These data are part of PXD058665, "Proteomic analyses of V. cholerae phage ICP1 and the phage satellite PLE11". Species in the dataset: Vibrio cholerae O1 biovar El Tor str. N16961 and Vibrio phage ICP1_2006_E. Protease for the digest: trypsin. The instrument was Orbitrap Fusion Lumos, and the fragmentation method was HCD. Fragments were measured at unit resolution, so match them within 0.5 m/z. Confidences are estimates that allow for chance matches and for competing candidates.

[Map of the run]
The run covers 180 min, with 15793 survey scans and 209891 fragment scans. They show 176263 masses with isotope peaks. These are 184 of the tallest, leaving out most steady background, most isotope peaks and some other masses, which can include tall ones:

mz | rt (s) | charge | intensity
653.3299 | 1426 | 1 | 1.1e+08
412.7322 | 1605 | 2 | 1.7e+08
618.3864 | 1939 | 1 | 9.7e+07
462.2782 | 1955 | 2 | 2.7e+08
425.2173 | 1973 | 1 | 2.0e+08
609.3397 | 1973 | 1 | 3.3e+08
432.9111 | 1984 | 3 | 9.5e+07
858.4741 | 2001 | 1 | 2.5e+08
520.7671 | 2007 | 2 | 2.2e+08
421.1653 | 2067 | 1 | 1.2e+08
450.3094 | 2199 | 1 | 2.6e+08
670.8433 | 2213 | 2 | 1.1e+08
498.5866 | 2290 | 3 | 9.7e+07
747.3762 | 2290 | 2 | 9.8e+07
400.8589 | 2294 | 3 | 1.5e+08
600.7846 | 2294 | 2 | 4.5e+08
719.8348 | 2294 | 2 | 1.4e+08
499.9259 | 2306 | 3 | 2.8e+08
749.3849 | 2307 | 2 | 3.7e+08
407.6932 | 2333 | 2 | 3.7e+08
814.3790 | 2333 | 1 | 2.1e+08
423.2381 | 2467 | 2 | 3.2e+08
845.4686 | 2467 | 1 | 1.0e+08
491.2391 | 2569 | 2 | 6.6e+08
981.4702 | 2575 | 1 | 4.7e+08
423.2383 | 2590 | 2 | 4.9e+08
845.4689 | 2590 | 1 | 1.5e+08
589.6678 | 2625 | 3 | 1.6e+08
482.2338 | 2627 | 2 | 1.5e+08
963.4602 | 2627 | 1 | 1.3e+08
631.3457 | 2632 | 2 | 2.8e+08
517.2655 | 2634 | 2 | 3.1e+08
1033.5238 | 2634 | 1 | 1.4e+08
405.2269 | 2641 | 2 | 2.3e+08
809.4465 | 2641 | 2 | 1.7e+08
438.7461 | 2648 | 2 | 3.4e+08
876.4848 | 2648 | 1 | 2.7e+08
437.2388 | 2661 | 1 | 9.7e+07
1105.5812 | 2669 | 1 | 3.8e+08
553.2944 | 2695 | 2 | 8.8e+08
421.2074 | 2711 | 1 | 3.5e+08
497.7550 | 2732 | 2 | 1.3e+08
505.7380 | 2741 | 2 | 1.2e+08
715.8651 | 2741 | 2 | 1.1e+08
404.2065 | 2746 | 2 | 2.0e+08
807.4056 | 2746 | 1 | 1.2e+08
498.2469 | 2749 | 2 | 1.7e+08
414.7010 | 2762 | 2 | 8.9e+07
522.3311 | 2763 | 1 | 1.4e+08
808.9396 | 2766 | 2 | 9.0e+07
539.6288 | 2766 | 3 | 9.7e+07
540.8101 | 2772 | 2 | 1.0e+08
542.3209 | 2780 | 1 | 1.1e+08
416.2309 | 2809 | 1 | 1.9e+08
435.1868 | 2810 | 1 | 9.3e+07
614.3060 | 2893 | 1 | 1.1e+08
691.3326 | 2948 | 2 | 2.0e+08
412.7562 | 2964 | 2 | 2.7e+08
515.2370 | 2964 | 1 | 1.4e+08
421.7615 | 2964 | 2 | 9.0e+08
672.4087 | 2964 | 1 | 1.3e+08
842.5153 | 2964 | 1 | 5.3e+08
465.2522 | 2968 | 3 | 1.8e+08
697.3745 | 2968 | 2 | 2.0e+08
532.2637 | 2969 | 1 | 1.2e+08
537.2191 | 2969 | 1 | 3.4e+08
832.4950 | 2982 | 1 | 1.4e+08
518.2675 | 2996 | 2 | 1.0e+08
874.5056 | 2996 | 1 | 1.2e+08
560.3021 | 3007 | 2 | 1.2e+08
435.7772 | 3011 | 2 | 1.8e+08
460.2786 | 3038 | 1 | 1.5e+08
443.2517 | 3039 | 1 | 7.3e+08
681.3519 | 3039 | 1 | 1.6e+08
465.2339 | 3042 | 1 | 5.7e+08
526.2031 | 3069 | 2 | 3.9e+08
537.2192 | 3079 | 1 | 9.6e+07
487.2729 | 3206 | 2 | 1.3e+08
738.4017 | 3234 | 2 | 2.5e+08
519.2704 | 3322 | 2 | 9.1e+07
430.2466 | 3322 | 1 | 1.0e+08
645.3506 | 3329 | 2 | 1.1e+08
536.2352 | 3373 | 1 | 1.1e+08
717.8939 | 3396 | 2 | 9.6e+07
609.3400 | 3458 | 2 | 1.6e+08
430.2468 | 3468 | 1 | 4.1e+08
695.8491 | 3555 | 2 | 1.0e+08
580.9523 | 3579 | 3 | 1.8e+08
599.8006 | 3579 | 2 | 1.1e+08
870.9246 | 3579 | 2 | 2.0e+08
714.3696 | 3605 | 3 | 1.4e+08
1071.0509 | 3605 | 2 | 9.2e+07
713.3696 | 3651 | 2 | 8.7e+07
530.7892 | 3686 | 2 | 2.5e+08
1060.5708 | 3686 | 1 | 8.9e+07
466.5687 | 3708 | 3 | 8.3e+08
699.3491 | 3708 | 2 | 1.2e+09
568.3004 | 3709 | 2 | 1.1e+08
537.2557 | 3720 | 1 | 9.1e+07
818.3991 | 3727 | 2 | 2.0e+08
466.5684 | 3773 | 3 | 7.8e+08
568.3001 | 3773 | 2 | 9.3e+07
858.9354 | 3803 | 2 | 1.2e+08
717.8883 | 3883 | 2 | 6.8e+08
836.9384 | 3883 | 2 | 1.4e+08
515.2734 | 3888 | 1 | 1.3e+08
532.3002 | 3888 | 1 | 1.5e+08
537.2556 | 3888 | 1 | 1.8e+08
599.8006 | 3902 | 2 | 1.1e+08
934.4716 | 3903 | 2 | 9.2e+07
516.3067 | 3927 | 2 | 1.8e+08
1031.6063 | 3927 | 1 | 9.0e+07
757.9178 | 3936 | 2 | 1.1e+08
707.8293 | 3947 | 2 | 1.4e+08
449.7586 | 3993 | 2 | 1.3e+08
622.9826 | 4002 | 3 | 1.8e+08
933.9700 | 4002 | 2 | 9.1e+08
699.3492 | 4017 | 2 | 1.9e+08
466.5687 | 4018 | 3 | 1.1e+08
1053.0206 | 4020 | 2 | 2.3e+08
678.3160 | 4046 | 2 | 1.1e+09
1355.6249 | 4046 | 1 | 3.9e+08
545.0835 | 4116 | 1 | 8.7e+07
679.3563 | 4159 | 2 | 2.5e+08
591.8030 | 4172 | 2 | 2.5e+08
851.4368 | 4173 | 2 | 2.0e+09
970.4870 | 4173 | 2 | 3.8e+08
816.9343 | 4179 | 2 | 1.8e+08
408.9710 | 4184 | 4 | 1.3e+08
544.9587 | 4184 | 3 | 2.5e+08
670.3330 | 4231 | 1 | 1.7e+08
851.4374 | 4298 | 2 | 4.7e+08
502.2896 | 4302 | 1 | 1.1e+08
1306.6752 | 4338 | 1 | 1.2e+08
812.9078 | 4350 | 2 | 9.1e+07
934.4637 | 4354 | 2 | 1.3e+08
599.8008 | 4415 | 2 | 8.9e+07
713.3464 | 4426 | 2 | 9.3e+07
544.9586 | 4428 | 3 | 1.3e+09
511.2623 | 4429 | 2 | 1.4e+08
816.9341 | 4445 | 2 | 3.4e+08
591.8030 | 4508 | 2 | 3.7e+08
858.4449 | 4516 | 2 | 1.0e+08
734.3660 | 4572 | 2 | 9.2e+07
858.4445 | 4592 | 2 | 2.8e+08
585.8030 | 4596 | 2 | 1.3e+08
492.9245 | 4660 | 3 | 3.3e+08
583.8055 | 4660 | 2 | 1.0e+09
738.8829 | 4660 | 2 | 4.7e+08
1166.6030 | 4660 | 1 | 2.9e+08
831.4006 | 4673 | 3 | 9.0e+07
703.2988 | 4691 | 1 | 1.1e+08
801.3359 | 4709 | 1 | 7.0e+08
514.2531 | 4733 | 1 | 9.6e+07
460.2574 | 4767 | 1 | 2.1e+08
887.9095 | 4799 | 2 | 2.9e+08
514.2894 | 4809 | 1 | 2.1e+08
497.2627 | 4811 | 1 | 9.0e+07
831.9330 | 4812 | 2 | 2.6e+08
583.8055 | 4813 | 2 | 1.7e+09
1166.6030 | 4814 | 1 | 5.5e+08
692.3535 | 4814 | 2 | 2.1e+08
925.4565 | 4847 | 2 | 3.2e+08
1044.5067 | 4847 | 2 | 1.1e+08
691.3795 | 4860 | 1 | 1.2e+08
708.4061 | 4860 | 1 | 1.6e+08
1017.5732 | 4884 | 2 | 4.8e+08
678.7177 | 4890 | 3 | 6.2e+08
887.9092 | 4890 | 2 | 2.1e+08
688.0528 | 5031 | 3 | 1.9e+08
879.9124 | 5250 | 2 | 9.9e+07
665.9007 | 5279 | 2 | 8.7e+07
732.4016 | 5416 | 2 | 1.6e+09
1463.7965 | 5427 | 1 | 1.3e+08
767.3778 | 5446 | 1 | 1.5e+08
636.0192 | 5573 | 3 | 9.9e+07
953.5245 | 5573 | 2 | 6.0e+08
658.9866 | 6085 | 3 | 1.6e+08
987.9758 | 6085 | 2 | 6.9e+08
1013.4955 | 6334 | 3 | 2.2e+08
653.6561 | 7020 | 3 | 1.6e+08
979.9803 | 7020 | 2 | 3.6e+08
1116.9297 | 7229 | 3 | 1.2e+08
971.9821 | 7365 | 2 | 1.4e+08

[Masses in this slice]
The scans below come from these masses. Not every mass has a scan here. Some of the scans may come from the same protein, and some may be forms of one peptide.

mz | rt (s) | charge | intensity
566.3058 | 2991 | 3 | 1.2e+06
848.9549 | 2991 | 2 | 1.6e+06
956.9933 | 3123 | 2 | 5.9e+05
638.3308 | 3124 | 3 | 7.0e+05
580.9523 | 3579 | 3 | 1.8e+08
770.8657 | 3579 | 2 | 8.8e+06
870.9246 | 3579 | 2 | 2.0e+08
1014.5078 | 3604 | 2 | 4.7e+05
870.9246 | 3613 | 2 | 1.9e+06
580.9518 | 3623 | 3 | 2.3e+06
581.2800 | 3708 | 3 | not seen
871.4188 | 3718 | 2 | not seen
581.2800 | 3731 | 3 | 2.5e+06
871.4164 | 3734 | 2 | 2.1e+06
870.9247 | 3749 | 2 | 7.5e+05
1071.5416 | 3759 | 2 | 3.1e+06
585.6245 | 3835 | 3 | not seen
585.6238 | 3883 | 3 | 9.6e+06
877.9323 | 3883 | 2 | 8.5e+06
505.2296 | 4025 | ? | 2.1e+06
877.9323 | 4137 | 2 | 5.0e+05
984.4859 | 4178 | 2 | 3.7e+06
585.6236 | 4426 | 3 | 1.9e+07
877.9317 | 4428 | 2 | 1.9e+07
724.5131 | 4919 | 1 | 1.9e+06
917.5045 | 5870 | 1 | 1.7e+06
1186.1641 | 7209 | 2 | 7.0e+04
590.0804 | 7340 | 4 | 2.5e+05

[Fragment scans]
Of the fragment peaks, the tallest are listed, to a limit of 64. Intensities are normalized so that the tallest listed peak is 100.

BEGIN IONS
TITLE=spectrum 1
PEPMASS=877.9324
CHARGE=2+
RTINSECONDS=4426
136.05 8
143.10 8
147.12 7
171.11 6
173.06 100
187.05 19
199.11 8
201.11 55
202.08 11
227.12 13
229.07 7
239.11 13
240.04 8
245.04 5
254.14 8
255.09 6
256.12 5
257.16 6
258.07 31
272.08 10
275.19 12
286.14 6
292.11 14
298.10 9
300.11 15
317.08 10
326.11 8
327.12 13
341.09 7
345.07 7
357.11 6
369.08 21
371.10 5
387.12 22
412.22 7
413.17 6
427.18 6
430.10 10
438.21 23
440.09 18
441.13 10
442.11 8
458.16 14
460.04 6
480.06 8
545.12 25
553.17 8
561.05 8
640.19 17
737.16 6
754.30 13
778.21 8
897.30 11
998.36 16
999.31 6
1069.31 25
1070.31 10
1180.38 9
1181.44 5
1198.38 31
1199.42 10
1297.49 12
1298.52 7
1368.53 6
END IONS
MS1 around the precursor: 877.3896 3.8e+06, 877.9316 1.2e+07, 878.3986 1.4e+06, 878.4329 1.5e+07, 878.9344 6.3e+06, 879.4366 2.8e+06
Peptide call: SLADAVEATE(+14.02)NSDYKK [90%]
Source protein: Conserved structural protein (ORF84, F1D1A6, Vibrio phage ICP1)
Annotation: 147.12 (y1), 275.19 (y2), 438.21 (y3), 553.17 (y4), 640.19 (y5), 754.30 (y6), 897.30 (y7), 998.36 (y8), 1069.31 (y9), 1198.38 (y10), 1297.49 (y11), 1368.53 (y12), 201.11 (b2), 272.08 (b3), 387.12 (b4), 458.16 (b5), 257.16 (y2-H2O), 258.07 (y2-NH3), 1180.38 (y10-H2O), 254.14 (b3-H2O), 369.08 (b4-H2O), 440.09 (b5-H2O), 173.06 (a2), 430.10 (a5), 136.05 (Y immonium), 999.31 (y8 isotope), 1070.31 (y9 isotope), 1199.42 (y10 isotope), 1298.52 (y11 isotope)

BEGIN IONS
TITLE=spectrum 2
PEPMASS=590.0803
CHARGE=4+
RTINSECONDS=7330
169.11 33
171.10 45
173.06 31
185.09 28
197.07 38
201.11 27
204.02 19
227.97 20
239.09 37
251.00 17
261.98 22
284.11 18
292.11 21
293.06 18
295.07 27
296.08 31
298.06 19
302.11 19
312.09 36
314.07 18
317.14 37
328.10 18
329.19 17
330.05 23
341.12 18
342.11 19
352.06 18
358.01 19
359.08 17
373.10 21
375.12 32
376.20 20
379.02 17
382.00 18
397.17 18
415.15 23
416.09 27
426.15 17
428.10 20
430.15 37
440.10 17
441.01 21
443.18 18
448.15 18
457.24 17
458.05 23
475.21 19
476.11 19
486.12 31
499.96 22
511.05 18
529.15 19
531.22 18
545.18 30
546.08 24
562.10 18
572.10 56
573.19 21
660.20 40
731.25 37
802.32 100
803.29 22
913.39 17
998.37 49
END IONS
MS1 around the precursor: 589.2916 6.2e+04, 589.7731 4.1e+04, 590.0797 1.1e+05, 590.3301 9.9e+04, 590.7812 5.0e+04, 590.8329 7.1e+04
Peptide call: VASSALSTLTVLTDPVAADDLLGK [90%]
Source protein: Conserved structural protein (ORF84, F1D1A6, Vibrio phage ICP1)
Annotation: 204.02 (y2), 317.14 (y3), 430.15 (y4), 545.18 (y5), 660.20 (y6), 731.25 (y7), 802.32 (y8), 998.37 (y10), 171.10 (b2), 416.09 (b5), 529.15 (b6), 572.10 (b12^2+), 913.39 (b10-H2O), 803.29 (y8 isotope)

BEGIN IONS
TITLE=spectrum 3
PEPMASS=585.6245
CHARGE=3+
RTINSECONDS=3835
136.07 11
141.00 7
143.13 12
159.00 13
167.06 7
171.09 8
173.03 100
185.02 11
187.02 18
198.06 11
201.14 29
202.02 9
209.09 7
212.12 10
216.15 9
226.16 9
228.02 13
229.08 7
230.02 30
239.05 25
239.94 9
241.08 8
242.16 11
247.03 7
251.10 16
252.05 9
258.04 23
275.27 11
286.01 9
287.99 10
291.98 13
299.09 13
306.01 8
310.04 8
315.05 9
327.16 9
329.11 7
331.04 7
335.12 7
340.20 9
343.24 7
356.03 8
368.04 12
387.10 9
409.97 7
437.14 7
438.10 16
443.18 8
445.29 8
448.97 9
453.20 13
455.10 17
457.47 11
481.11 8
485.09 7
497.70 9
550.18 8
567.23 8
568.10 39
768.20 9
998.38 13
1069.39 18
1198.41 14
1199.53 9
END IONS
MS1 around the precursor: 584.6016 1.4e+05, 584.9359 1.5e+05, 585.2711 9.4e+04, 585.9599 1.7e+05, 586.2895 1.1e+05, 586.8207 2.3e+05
Peptide call: none found

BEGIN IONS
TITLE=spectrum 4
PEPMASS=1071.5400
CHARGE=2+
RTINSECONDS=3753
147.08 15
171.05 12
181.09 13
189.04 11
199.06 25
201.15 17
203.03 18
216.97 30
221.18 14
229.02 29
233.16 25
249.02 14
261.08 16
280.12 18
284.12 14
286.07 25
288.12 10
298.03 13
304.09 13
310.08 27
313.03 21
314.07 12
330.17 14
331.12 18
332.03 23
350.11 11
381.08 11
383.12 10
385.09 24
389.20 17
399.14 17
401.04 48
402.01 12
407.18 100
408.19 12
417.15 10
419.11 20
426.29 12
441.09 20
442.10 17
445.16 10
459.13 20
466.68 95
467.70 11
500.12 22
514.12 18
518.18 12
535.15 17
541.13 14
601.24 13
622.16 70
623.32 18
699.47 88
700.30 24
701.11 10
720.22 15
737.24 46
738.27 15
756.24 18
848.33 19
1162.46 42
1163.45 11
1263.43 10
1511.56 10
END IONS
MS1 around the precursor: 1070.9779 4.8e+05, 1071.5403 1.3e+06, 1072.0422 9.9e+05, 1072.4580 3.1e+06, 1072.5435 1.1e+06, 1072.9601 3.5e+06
Peptide call: IDTDSVTFTPTVQN(+0.98)SKPYK [90%]
Source protein: Conserved structural protein (ORF84, F1D1A6, Vibrio phage ICP1)
Annotation: 147.08 (y1), 310.08 (y2), 407.18 (y3), 535.15 (y4), 622.16 (y5), 737.24 (y6), 1162.46 (y10), 1263.43 (y11), 1511.56 (y13), 756.24 (y13^2+), 229.02 (b2), 330.17 (b3), 445.16 (b4), 389.20 (y3-H2O), 518.18 (y4-NH3), 720.22 (y6-NH3), 848.33 (y7-NH3), 514.12 (b5-H2O), 201.15 (a2), 417.15 (a4), 408.19 (y3 isotope), 623.32 (y5 isotope), 738.27 (y6 isotope), 1163.45 (y10 isotope)

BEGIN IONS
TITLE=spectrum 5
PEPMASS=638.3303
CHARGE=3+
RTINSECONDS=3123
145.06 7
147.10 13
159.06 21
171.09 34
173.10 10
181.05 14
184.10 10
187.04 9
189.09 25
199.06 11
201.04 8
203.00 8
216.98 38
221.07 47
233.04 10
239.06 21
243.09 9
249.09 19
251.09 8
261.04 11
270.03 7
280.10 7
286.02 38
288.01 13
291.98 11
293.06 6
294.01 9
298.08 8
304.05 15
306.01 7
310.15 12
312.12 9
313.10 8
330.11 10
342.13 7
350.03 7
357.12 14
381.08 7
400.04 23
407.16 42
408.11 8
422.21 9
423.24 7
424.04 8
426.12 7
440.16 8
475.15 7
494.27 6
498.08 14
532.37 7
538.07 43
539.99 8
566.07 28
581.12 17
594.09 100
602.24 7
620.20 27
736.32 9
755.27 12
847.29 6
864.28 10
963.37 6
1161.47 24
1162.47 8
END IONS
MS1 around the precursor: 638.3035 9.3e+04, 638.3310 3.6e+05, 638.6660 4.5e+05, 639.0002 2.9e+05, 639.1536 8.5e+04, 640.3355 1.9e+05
Against scan 4, the neutral mass is about 229.10 Da lighter. The peaks in common include that scan's y1, y2 and y3.
Peptide call: TDSVTFTPTVQNSKPYK [99%]
Source protein: Conserved structural protein (ORF84, F1D1A6, Vibrio phage ICP1)
Annotation: 147.10 (y1), 310.15 (y2), 407.16 (y3), 736.32 (y6), 864.28 (y7), 963.37 (y8), 1161.47 (y10), 581.12 (y10^2+), 216.98 (b2), 304.05 (b3), 847.29 (y7-NH3), 199.06 (b2-H2O), 286.02 (b3-H2O), 189.09 (a2), 408.11 (y3 isotope), 1162.47 (y10 isotope)

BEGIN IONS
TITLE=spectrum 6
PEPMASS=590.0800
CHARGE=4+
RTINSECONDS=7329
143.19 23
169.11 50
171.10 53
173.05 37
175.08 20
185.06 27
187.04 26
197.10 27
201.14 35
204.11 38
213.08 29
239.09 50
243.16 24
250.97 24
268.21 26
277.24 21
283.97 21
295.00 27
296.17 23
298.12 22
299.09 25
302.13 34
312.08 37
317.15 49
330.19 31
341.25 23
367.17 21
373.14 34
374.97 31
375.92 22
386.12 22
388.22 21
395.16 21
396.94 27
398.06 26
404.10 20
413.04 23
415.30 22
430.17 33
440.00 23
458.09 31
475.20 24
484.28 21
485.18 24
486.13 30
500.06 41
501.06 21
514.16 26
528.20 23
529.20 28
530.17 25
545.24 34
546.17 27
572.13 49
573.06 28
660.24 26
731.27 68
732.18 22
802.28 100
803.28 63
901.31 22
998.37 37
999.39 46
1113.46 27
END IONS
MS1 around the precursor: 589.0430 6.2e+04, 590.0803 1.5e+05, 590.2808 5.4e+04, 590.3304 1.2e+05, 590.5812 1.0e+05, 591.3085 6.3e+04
Same precursor as scan 2 and at about the same time. Recurring here: scan 2's y2, y3, y4, y5, y6, y7, y8 and y10.
Peptide call: VASSALSTLTVLTDPVAADDLLGK [99%]
Source protein: Conserved structural protein (ORF84, F1D1A6, Vibrio phage ICP1)
Annotation: 204.11 (y2), 317.15 (y3), 430.17 (y4), 545.24 (y5), 660.24 (y6), 731.27 (y7), 802.28 (y8), 901.31 (y9), 998.37 (y10), 1113.46 (y11), 171.10 (b2), 529.20 (b6), 572.13 (b12^2+), 187.04 (y2-NH3), 299.09 (y3-H2O), 528.20 (y5-NH3), 732.18 (y7 isotope), 803.28 (y8 isotope)

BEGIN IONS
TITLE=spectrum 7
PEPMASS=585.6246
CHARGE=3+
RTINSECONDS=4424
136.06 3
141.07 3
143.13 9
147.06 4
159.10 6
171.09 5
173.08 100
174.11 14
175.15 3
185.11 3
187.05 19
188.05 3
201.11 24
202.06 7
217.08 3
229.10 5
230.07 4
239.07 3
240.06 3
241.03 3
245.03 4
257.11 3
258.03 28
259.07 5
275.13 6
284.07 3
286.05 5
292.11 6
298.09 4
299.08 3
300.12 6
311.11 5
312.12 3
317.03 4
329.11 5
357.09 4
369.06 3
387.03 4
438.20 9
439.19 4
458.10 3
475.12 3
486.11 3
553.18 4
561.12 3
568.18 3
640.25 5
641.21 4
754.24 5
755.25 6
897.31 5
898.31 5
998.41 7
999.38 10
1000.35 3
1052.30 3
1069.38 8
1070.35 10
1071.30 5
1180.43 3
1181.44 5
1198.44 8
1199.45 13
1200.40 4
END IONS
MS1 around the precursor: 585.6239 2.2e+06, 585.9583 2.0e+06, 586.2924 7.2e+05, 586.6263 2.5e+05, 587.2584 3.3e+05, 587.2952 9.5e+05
The same neutral mass as scan 1, at another charge and at about the same time. Shared peaks include scan 1's y3, y4, y5, y6, y7, y8, y9 and y10.
Peptide call: SLADAVEATE(+14.02)NSDYKK [90%]
Source protein: Conserved structural protein (ORF84, F1D1A6, Vibrio phage ICP1)
Annotation: 147.06 (y1), 275.13 (y2), 438.20 (y3), 553.18 (y4), 640.25 (y5), 754.24 (y6), 897.31 (y7), 998.41 (y8), 1069.38 (y9), 1198.44 (y10), 201.11 (b2), 387.03 (b4), 458.10 (b5), 257.11 (y2-H2O), 258.03 (y2-NH3), 1180.43 (y10-H2O), 1181.44 (y10-NH3), 369.06 (b4-H2O), 173.08 (a2), 136.06 (Y immonium)

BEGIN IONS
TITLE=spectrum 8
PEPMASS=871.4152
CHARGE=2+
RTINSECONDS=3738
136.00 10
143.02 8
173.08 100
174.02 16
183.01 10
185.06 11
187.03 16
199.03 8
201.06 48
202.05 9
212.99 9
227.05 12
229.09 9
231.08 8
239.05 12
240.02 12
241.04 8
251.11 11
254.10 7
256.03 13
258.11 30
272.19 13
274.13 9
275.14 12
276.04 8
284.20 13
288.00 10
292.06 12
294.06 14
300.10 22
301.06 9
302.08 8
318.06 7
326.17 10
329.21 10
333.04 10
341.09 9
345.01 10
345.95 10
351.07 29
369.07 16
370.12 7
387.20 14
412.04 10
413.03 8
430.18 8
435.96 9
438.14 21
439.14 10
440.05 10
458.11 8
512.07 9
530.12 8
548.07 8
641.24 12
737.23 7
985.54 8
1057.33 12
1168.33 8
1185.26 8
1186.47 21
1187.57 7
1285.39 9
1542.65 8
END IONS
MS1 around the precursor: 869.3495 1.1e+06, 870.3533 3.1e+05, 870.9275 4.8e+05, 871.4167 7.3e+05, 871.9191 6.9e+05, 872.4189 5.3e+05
Peptide call: no peptide assigned

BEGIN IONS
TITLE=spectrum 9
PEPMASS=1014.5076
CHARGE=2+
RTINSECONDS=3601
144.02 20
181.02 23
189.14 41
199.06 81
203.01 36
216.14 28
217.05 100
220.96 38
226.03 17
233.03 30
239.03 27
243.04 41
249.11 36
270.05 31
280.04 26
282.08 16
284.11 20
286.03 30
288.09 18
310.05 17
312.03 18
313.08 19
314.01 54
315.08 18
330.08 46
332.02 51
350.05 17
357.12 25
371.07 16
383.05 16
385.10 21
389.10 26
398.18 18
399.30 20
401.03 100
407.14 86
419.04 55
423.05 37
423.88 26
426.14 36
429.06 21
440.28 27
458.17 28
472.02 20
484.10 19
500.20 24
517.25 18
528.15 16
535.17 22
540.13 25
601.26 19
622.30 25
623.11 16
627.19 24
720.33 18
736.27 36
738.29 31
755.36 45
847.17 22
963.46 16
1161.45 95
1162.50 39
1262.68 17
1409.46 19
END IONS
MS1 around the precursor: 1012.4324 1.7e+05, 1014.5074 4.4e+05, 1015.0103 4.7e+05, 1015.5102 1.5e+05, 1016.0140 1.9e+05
Relative to scan 5, the neutral mass is about 115.03 Da heavier. Shared peaks include that scan's y2, y3, y6, y8 and y10. Shifted by that mass: scan 5's b2 to 332.02 (b3 here), b3 to 419.04 (b4 here).
Peptide call: DTDSVTFTPTVQNSKPYK [99%]
Source protein: Conserved structural protein (ORF84, F1D1A6, Vibrio phage ICP1)
Annotation: 310.05 (y2), 407.14 (y3), 535.17 (y4), 622.30 (y5), 736.27 (y6), 963.46 (y8), 1161.45 (y10), 1262.68 (y11), 217.05 (b2), 332.02 (b3), 419.04 (b4), 389.10 (y3-H2O), 517.25 (y4-H2O), 199.06 (b2-H2O), 314.01 (b3-H2O), 401.03 (b4-H2O), 500.20 (b5-H2O), 601.26 (b6-H2O), 189.14 (a2), 738.29 (a7), 1162.50 (y10 isotope)

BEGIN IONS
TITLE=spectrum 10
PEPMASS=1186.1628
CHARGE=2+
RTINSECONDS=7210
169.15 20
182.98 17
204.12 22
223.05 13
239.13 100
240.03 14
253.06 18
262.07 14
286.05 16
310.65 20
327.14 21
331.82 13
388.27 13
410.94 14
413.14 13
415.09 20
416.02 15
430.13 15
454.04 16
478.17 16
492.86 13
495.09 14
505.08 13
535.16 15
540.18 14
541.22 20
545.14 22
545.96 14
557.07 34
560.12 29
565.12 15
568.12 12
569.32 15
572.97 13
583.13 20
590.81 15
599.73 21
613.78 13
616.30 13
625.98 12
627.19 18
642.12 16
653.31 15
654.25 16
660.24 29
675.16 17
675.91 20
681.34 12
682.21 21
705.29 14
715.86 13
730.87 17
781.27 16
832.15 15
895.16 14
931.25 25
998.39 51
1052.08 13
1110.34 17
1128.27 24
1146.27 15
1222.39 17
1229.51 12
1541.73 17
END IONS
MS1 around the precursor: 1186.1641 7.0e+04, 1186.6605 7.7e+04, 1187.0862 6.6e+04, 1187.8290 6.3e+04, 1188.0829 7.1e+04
Peptide call: unknown

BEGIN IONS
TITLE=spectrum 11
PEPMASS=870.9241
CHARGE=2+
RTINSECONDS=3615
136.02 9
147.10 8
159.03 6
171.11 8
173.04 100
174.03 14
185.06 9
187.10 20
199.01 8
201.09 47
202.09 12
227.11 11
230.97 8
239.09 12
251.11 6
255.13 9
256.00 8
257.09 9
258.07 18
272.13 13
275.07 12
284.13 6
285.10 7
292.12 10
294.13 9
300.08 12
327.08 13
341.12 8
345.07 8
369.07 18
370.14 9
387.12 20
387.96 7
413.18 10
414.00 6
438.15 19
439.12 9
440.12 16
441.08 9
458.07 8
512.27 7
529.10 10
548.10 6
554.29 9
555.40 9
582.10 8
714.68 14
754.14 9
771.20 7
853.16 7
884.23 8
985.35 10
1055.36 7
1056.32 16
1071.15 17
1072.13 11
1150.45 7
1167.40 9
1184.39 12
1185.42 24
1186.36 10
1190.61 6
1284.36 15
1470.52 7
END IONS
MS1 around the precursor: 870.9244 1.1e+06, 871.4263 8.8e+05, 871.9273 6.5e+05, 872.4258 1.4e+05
Compared with scan 1, this peptide measures about 14.02 Da lighter. Recurring here: scan 1's b2, b3, b4, b5, y1, y2 and y3. Shifted by that mass: scan 1's y9 to 1055.36, y10 to 1184.39.
Peptide call: SLADAVEATENSDYKK [99%]
Source protein: Conserved structural protein (ORF84, F1D1A6, Vibrio phage ICP1)
Annotation: 147.10 (y1), 275.07 (y2), 438.15 (y3), 1055.36 (y9), 1184.39 (y10), 201.09 (b2), 272.13 (b3), 387.12 (b4), 458.07 (b5), 257.09 (y2-H2O), 258.07 (y2-NH3), 1167.40 (y10-NH3), 369.07 (b4-H2O), 440.12 (b5-H2O), 173.04 (a2), 136.02 (Y immonium), 387.96 (b4 isotope)

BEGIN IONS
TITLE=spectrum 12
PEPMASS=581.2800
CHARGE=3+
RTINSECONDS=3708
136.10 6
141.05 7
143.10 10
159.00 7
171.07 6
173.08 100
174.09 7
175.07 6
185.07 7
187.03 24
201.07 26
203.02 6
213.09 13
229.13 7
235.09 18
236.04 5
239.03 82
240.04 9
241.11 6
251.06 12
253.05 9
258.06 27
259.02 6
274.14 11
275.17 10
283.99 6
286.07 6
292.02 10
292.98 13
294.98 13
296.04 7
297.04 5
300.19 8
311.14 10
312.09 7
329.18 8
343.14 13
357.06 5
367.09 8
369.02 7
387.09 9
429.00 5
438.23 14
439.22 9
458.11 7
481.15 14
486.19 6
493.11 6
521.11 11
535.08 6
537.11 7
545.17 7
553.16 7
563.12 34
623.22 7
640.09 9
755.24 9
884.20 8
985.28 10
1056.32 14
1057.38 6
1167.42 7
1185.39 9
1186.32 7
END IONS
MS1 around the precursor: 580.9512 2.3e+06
Relative to scan 11, this peptide measures about 0.98 Da heavier. Recurring here: scan 11's b2, b4, b5 and y3.
Peptide call: SLADAVEATEN(+0.98)SDYKK [98%]
Source protein: Conserved structural protein (ORF84, F1D1A6, Vibrio phage ICP1)
Annotation: 438.23 (y3), 553.16 (y4), 640.09 (y5), 755.24 (y6), 884.20 (y7), 985.28 (y8), 493.11 (y8^2+), 329.18 (y8^3+), 1056.32 (y9), 1185.39 (y10), 201.07 (b2), 387.09 (b4), 458.11 (b5), 258.06 (y2-NH3), 623.22 (y5-NH3), 1167.42 (y10-H2O), 369.02 (b4-H2O), 173.08 (a2), 136.10 (Y immonium), 1057.38 (y9 isotope), 1186.32 (y10 isotope)

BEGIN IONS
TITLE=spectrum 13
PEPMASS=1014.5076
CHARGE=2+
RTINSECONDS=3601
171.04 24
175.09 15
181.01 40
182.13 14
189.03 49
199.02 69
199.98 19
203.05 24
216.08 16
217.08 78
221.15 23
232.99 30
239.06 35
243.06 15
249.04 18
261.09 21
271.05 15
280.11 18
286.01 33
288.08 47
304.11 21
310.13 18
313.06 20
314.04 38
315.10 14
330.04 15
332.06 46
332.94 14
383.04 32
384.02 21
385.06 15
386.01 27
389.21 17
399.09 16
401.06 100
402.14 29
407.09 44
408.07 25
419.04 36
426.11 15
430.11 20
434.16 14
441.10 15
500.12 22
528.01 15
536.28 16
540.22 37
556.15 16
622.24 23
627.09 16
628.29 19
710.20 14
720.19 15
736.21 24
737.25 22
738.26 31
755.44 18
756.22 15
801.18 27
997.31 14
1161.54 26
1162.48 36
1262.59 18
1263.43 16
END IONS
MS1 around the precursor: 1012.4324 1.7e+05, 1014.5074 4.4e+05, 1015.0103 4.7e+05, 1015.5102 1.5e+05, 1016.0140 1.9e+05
Same precursor as scan 9 and at about the same time. Recurring here: scan 9's b3, b4, y2, y3, y5, y6, y10 and y11.
Peptide call: DTDSVTFTPTVQNSKPYK [99%]
Source protein: Conserved structural protein (ORF84, F1D1A6, Vibrio phage ICP1)
Annotation: 310.13 (y2), 407.09 (y3), 622.24 (y5), 736.21 (y6), 1161.54 (y10), 1262.59 (y11), 217.08 (b2), 332.06 (b3), 419.04 (b4), 389.21 (y3-H2O), 199.02 (b2-H2O), 314.04 (b3-H2O), 401.06 (b4-H2O), 500.12 (b5-H2O), 189.03 (a2), 304.11 (a3), 738.26 (a7), 402.14 (b4-H2O isotope), 1263.43 (y11 isotope)

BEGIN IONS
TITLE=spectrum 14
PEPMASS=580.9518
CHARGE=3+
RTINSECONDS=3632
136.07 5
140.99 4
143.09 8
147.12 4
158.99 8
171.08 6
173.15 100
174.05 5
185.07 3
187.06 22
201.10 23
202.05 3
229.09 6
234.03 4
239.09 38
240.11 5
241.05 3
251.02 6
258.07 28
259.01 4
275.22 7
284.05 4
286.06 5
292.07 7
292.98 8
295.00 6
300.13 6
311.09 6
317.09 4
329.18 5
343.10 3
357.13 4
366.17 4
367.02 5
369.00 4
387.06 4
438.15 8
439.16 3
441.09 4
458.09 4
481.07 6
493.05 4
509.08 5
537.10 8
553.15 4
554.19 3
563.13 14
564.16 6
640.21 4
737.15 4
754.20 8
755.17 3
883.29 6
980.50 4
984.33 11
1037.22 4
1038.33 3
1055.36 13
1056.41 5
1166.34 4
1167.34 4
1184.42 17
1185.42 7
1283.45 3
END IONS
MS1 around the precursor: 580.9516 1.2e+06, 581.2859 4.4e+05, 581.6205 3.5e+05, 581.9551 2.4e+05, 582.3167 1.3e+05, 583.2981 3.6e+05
Same neutral mass as scan 11, at another charge and at about the same time. The peaks in common include that scan's b2, b4, b5, y1, y2, y3, y9 and y10.
Peptide call: SLADAVEATENSDYKK [99%]
Source protein: Conserved structural protein (ORF84, F1D1A6, Vibrio phage ICP1)
Annotation: 147.12 (y1), 275.22 (y2), 438.15 (y3), 553.15 (y4), 640.21 (y5), 754.20 (y6), 883.29 (y7), 984.33 (y8), 1055.36 (y9), 1184.42 (y10), 1283.45 (y11), 201.10 (b2), 387.06 (b4), 458.09 (b5), 258.07 (y2-NH3), 173.15 (a2), 136.07 (Y immonium), 755.17 (y6 isotope), 1056.41 (y9 isotope), 1185.42 (y10 isotope)

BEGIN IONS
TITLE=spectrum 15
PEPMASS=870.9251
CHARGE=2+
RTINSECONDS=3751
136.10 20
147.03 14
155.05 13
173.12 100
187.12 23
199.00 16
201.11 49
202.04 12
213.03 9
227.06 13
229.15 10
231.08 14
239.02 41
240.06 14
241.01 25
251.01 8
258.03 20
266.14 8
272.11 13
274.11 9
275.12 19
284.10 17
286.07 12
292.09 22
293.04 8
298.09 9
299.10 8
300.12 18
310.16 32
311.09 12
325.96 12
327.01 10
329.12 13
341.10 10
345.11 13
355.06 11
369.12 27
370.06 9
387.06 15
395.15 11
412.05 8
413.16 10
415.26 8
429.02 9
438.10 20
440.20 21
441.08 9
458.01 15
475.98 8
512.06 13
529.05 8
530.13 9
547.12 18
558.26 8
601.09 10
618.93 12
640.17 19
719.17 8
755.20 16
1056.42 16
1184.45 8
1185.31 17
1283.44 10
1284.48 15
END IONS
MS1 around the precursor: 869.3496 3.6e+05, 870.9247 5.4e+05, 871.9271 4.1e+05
Same precursor as scan 11, but 2 min later. Shared peaks include that scan's b2, b3, b4, b5, y1, y2, y3 and y10.
Peptide call: SLADAVEATENSDYKK [99%]
Source protein: Conserved structural protein (ORF84, F1D1A6, Vibrio phage ICP1)
Annotation: 147.03 (y1), 275.12 (y2), 438.10 (y3), 640.17 (y5), 1184.45 (y10), 1283.44 (y11), 201.11 (b2), 272.11 (b3), 387.06 (b4), 458.01 (b5), 258.03 (y2-NH3), 369.12 (b4-H2O), 173.12 (a2), 370.06 (b4-H2O isotope)

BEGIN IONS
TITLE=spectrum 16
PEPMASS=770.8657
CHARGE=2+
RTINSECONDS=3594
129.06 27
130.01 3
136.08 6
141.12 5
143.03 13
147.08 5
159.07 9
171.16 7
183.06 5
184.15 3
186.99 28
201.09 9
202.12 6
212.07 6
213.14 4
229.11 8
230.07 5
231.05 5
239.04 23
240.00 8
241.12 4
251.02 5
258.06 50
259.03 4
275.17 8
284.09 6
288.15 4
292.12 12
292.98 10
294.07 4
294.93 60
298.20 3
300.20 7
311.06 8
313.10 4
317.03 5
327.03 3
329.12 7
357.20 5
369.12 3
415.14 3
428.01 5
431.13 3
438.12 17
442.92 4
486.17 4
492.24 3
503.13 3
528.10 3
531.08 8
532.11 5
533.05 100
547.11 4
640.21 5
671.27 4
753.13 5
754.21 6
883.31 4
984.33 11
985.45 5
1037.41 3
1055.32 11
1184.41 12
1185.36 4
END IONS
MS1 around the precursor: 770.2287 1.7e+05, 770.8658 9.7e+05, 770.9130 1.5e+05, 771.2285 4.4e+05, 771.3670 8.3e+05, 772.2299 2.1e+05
Compared with scan 14, the neutral mass is about 200.12 Da lighter. Recurring here: scan 14's y1, y2, y3, y6, y8, y9 and y10. Moved by the same mass: that scan's b4 to 186.99 (b2 here), b5 to 258.06 (b3 here).
Peptide call: ADAVEATENSDYKK [99%]
Source protein: Conserved structural protein (ORF84, F1D1A6, Vibrio phage ICP1)
Annotation: 147.08 (y1), 275.17 (y2), 438.12 (y3), 754.21 (y6), 984.33 (y8), 1055.32 (y9), 528.10 (y9^2+), 1184.41 (y10), 186.99 (b2), 258.06 (b3), 357.20 (b4), 486.17 (b5), 129.06 (y1-H2O), 1037.41 (y9-H2O), 159.07 (a2), 329.12 (a4), 136.08 (Y immonium), 985.45 (y8 isotope), 1185.36 (y10 isotope)

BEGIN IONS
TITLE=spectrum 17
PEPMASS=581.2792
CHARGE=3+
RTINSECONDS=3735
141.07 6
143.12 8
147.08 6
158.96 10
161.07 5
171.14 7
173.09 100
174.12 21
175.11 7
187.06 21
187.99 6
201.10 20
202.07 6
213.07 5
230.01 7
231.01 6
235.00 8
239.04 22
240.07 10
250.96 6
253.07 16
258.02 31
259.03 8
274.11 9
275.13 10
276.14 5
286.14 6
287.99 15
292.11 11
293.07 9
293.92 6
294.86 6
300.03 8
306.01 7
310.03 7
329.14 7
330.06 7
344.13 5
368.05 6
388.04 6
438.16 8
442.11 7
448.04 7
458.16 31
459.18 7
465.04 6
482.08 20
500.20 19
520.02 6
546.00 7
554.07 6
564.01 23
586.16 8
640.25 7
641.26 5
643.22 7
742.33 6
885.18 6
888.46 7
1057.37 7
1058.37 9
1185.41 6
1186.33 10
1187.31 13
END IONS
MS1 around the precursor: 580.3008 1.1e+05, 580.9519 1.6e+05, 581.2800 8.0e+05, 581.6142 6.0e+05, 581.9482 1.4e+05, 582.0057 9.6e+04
Peptide call: SLADAVEATEN(+0.98)SDYKK [25%]
Source protein: Conserved structural protein (ORF84, F1D1A6, Vibrio phage ICP1), if the peptide is right
Annotation: 147.08 (y1), 275.13 (y2), 438.16 (y3), 640.25 (y5), 1185.41 (y10), 201.10 (b2), 458.16 (b5), 258.02 (y2-NH3), 173.09 (a2), 459.18 (b5 isotope)

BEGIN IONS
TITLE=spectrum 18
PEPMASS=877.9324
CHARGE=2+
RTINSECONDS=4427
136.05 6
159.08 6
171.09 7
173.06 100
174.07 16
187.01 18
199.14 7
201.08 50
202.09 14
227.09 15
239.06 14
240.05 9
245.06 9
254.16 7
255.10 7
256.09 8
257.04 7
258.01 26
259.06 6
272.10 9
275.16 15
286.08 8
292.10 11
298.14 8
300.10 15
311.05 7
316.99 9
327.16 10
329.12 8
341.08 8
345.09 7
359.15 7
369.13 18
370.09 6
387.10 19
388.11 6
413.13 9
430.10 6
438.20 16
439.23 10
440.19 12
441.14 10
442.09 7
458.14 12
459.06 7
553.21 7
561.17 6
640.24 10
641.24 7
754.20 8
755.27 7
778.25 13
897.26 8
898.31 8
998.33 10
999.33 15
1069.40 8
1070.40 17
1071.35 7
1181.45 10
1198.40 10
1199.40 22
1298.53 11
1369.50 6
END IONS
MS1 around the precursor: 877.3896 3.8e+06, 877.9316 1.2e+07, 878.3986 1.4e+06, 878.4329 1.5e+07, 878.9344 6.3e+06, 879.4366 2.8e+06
The same precursor as scan 1 and at about the same time. Shared peaks include that scan's y3, y4, y5, y6, y7, y8, y9 and y10.
Peptide call: SLADAVEATE(+14.02)NSDYKK [90%]
Source protein: Conserved structural protein (ORF84, F1D1A6, Vibrio phage ICP1)
Annotation: 275.16 (y2), 438.20 (y3), 553.21 (y4), 640.24 (y5), 754.20 (y6), 897.26 (y7), 998.33 (y8), 1069.40 (y9), 1198.40 (y10), 778.25 (y14^2+), 201.08 (b2), 272.10 (b3), 387.10 (b4), 458.14 (b5), 258.01 (y2-NH3), 1181.45 (y10-NH3), 254.16 (b3-H2O), 255.10 (b3-NH3), 369.13 (b4-H2O), 440.19 (b5-H2O), 173.06 (a2), 359.15 (a4), 430.10 (a5), 136.05 (Y immonium), 388.11 (b4 isotope)

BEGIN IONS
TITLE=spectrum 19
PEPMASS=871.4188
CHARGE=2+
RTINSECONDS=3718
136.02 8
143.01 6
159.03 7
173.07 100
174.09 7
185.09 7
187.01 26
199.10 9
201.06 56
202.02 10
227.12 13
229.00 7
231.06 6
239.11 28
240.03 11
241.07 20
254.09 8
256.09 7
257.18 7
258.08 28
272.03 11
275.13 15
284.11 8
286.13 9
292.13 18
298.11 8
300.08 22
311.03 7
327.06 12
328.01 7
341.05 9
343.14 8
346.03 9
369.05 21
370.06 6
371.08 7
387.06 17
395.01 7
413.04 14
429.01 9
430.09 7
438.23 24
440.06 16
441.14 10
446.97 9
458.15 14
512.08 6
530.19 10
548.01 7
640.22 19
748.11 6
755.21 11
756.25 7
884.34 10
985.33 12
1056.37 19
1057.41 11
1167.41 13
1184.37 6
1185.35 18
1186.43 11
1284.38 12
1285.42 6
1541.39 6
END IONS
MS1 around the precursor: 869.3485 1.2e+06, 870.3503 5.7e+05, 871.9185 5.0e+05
Same neutral mass as scan 12, at another charge and at about the same time. The peaks in common include scan 12's b5, y3, y5, y6, y7, y8, y9 and y10.
Peptide call: SLADAVEATEN(+0.98)SDYKK [98%]
Source protein: Conserved structural protein (ORF84, F1D1A6, Vibrio phage ICP1)
Annotation: 275.13 (y2), 438.23 (y3), 640.22 (y5), 755.21 (y6), 884.34 (y7), 985.33 (y8), 1056.37 (y9), 1185.35 (y10), 1284.38 (y11), 201.06 (b2), 272.03 (b3), 387.06 (b4), 458.15 (b5), 257.18 (y2-H2O), 258.08 (y2-NH3), 1167.41 (y10-H2O), 254.09 (b3-H2O), 369.05 (b4-H2O), 440.06 (b5-H2O), 173.07 (a2), 136.02 (Y immonium), 756.25 (y6 isotope), 1057.41 (y9 isotope), 1186.43 (y10 isotope), 1285.42 (y11 isotope)

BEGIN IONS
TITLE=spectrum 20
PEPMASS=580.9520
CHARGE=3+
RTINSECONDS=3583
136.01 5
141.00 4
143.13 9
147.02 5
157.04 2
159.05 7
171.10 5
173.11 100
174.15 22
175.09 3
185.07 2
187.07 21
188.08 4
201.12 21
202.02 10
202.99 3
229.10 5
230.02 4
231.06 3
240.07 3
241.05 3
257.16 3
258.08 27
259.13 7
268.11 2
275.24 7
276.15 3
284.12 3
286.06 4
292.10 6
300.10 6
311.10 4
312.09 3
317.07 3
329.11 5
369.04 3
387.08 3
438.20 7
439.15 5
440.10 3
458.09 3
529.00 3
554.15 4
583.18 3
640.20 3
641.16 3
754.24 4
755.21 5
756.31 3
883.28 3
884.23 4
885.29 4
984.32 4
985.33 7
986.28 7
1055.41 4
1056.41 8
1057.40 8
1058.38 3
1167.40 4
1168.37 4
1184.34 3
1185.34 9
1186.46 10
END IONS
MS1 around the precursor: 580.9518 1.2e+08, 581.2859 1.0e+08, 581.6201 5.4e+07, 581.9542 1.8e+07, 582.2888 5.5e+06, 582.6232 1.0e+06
Same neutral mass as scan 11, at another charge. The peaks in common include scan 11's b2, b4, b5, y1, y2, y3 and y9.
Peptide call: SLADAVEATENSDYKK [99%]
Source protein: Conserved structural protein (ORF84, F1D1A6, Vibrio phage ICP1)
Annotation: 147.02 (y1), 275.24 (y2), 438.20 (y3), 640.20 (y5), 754.24 (y6), 883.28 (y7), 984.32 (y8), 1055.41 (y9), 201.12 (b2), 387.08 (b4), 458.09 (b5), 257.16 (y2-H2O), 258.08 (y2-NH3), 173.11 (a2), 136.01 (Y immonium)

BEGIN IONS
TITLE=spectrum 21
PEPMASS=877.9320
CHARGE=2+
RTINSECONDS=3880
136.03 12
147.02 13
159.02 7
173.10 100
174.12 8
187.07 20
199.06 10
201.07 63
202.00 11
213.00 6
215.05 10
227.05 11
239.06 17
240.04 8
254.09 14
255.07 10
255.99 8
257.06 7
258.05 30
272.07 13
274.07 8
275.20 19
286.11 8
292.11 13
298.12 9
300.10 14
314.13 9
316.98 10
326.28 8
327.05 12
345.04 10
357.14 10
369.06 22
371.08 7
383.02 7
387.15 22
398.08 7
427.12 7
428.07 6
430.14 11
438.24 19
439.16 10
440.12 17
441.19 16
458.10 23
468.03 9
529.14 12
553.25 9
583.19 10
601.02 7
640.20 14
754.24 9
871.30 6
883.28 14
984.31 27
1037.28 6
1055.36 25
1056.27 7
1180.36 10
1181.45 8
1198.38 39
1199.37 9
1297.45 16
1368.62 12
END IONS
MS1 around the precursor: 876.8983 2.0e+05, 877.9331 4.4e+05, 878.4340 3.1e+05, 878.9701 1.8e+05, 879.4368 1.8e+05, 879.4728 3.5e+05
Same precursor as scan 1, but 9 min earlier. A modification may sit on another residue here, which would move the fragments between the two sites. Shared peaks include that scan's y2, y3, y4, y5, y6, y10, y11 and y12.
Peptide call: SLADAVE(+14.02)ATENSDYKK [90%]
Source protein: Conserved structural protein (ORF84, F1D1A6, Vibrio phage ICP1)
Annotation: 147.02 (y1), 275.20 (y2), 438.24 (y3), 553.25 (y4), 640.20 (y5), 754.24 (y6), 883.28 (y7), 984.31 (y8), 1055.36 (y9), 1198.38 (y10), 1297.45 (y11), 1368.62 (y12), 201.07 (b2), 272.07 (b3), 387.15 (b4), 458.10 (b5), 258.05 (y2-NH3), 1037.28 (y9-H2O), 254.09 (b3-H2O), 369.06 (b4-H2O), 440.12 (b5-H2O), 173.10 (a2), 430.14 (a5), 529.14 (a6), 136.03 (Y immonium), 1056.27 (y9 isotope), 1199.37 (y10 isotope)

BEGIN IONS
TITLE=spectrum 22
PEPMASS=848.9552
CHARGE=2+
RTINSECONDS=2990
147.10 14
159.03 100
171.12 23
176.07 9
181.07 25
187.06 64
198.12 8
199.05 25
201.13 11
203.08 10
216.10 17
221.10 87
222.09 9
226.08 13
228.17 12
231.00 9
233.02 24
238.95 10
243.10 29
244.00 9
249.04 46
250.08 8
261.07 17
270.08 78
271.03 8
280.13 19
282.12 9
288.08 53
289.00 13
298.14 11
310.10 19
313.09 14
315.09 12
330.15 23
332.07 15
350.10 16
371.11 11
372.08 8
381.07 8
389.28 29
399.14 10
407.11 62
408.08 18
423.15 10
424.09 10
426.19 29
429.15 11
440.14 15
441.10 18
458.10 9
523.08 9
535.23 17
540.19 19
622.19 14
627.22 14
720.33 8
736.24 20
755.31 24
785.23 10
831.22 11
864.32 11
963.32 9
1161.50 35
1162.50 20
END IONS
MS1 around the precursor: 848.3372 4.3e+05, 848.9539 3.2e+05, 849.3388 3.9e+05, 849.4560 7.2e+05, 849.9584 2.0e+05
Against scan 5, the neutral mass is about 216.07 Da lighter. Recurring here: that scan's y1, y2, y3, y6, y7, y8 and y10.
Peptide call: SVTFTPTVQNSKPYK [99%]
Source protein: Conserved structural protein (ORF84, F1D1A6, Vibrio phage ICP1)
Annotation: 147.10 (y1), 310.10 (y2), 407.11 (y3), 535.23 (y4), 622.19 (y5), 736.24 (y6), 864.32 (y7), 963.32 (y8), 1161.50 (y10), 187.06 (b2), 288.08 (b3), 270.08 (b3-H2O), 159.03 (a2), 408.08 (y3 isotope)

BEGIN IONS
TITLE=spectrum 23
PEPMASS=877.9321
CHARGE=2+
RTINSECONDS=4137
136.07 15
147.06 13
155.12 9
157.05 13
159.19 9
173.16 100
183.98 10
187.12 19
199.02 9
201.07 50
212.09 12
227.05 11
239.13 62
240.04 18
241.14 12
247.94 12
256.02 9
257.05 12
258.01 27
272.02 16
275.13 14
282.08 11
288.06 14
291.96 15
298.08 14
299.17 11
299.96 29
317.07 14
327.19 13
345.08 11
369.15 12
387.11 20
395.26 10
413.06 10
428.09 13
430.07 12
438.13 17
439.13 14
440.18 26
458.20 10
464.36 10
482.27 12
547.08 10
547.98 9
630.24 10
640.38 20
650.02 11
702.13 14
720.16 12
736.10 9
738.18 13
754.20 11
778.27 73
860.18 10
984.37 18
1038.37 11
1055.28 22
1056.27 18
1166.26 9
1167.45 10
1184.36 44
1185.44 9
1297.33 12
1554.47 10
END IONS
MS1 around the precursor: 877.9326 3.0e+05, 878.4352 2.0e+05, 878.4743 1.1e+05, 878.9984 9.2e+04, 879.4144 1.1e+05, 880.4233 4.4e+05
Peptide call: no reliable match

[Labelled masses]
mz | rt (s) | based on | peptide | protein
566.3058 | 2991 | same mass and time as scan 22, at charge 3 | SVTFTPTVQNSKPYK | ORF84
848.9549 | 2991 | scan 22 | SVTFTPTVQNSKPYK | ORF84
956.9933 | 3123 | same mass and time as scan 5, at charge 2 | TDSVTFTPTVQNSKPYK | ORF84
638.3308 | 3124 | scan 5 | TDSVTFTPTVQNSKPYK | ORF84
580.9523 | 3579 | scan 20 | SLADAVEATENSDYKK | ORF84
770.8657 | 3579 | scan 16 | ADAVEATENSDYKK | ORF84
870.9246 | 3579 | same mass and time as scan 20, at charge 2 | SLADAVEATENSDYKK | ORF84
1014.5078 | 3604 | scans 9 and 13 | DTDSVTFTPTVQNSKPYK | ORF84
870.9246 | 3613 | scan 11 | SLADAVEATENSDYKK | ORF84
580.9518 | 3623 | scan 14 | SLADAVEATENSDYKK | ORF84
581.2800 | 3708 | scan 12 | SLADAVEATEN(+0.98)SDYKK | ORF84
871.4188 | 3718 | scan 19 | SLADAVEATEN(+0.98)SDYKK | ORF84
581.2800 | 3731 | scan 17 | SLADAVEATEN(+0.98)SDYKK (only a guess) | ORF84, if the peptide is right
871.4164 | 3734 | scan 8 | no label | -
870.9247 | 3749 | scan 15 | SLADAVEATENSDYKK | ORF84
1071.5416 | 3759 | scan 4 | IDTDSVTFTPTVQN(+0.98)SKPYK | ORF84
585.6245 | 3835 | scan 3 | no label | -
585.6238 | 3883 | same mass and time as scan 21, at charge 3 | SLADAVE(+14.02)ATENSDYKK | ORF84
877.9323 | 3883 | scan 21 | SLADAVE(+14.02)ATENSDYKK | ORF84
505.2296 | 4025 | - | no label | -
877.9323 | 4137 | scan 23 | no label | -
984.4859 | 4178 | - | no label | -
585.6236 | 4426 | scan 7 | SLADAVEATE(+14.02)NSDYKK | ORF84
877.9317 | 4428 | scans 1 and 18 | SLADAVEATE(+14.02)NSDYKK | ORF84
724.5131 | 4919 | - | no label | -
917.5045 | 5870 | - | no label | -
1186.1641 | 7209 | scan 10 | no label | -
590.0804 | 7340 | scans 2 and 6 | VASSALSTLTVLTDPVAADDLLGK | ORF84

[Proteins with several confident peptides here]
- Scans 1, 2, 4, 5, 6, 7, 9, 11, 12, 13, 14, 15, 16, 18, 19, 20, 21 and 22: 7 peptides of Conserved structural protein (ORF84, F1D1A6, Vibrio phage ICP1). These scans cover residues 82-100, 215-230 and 234-257 of its 463 residues. Scan 17 may belong here too.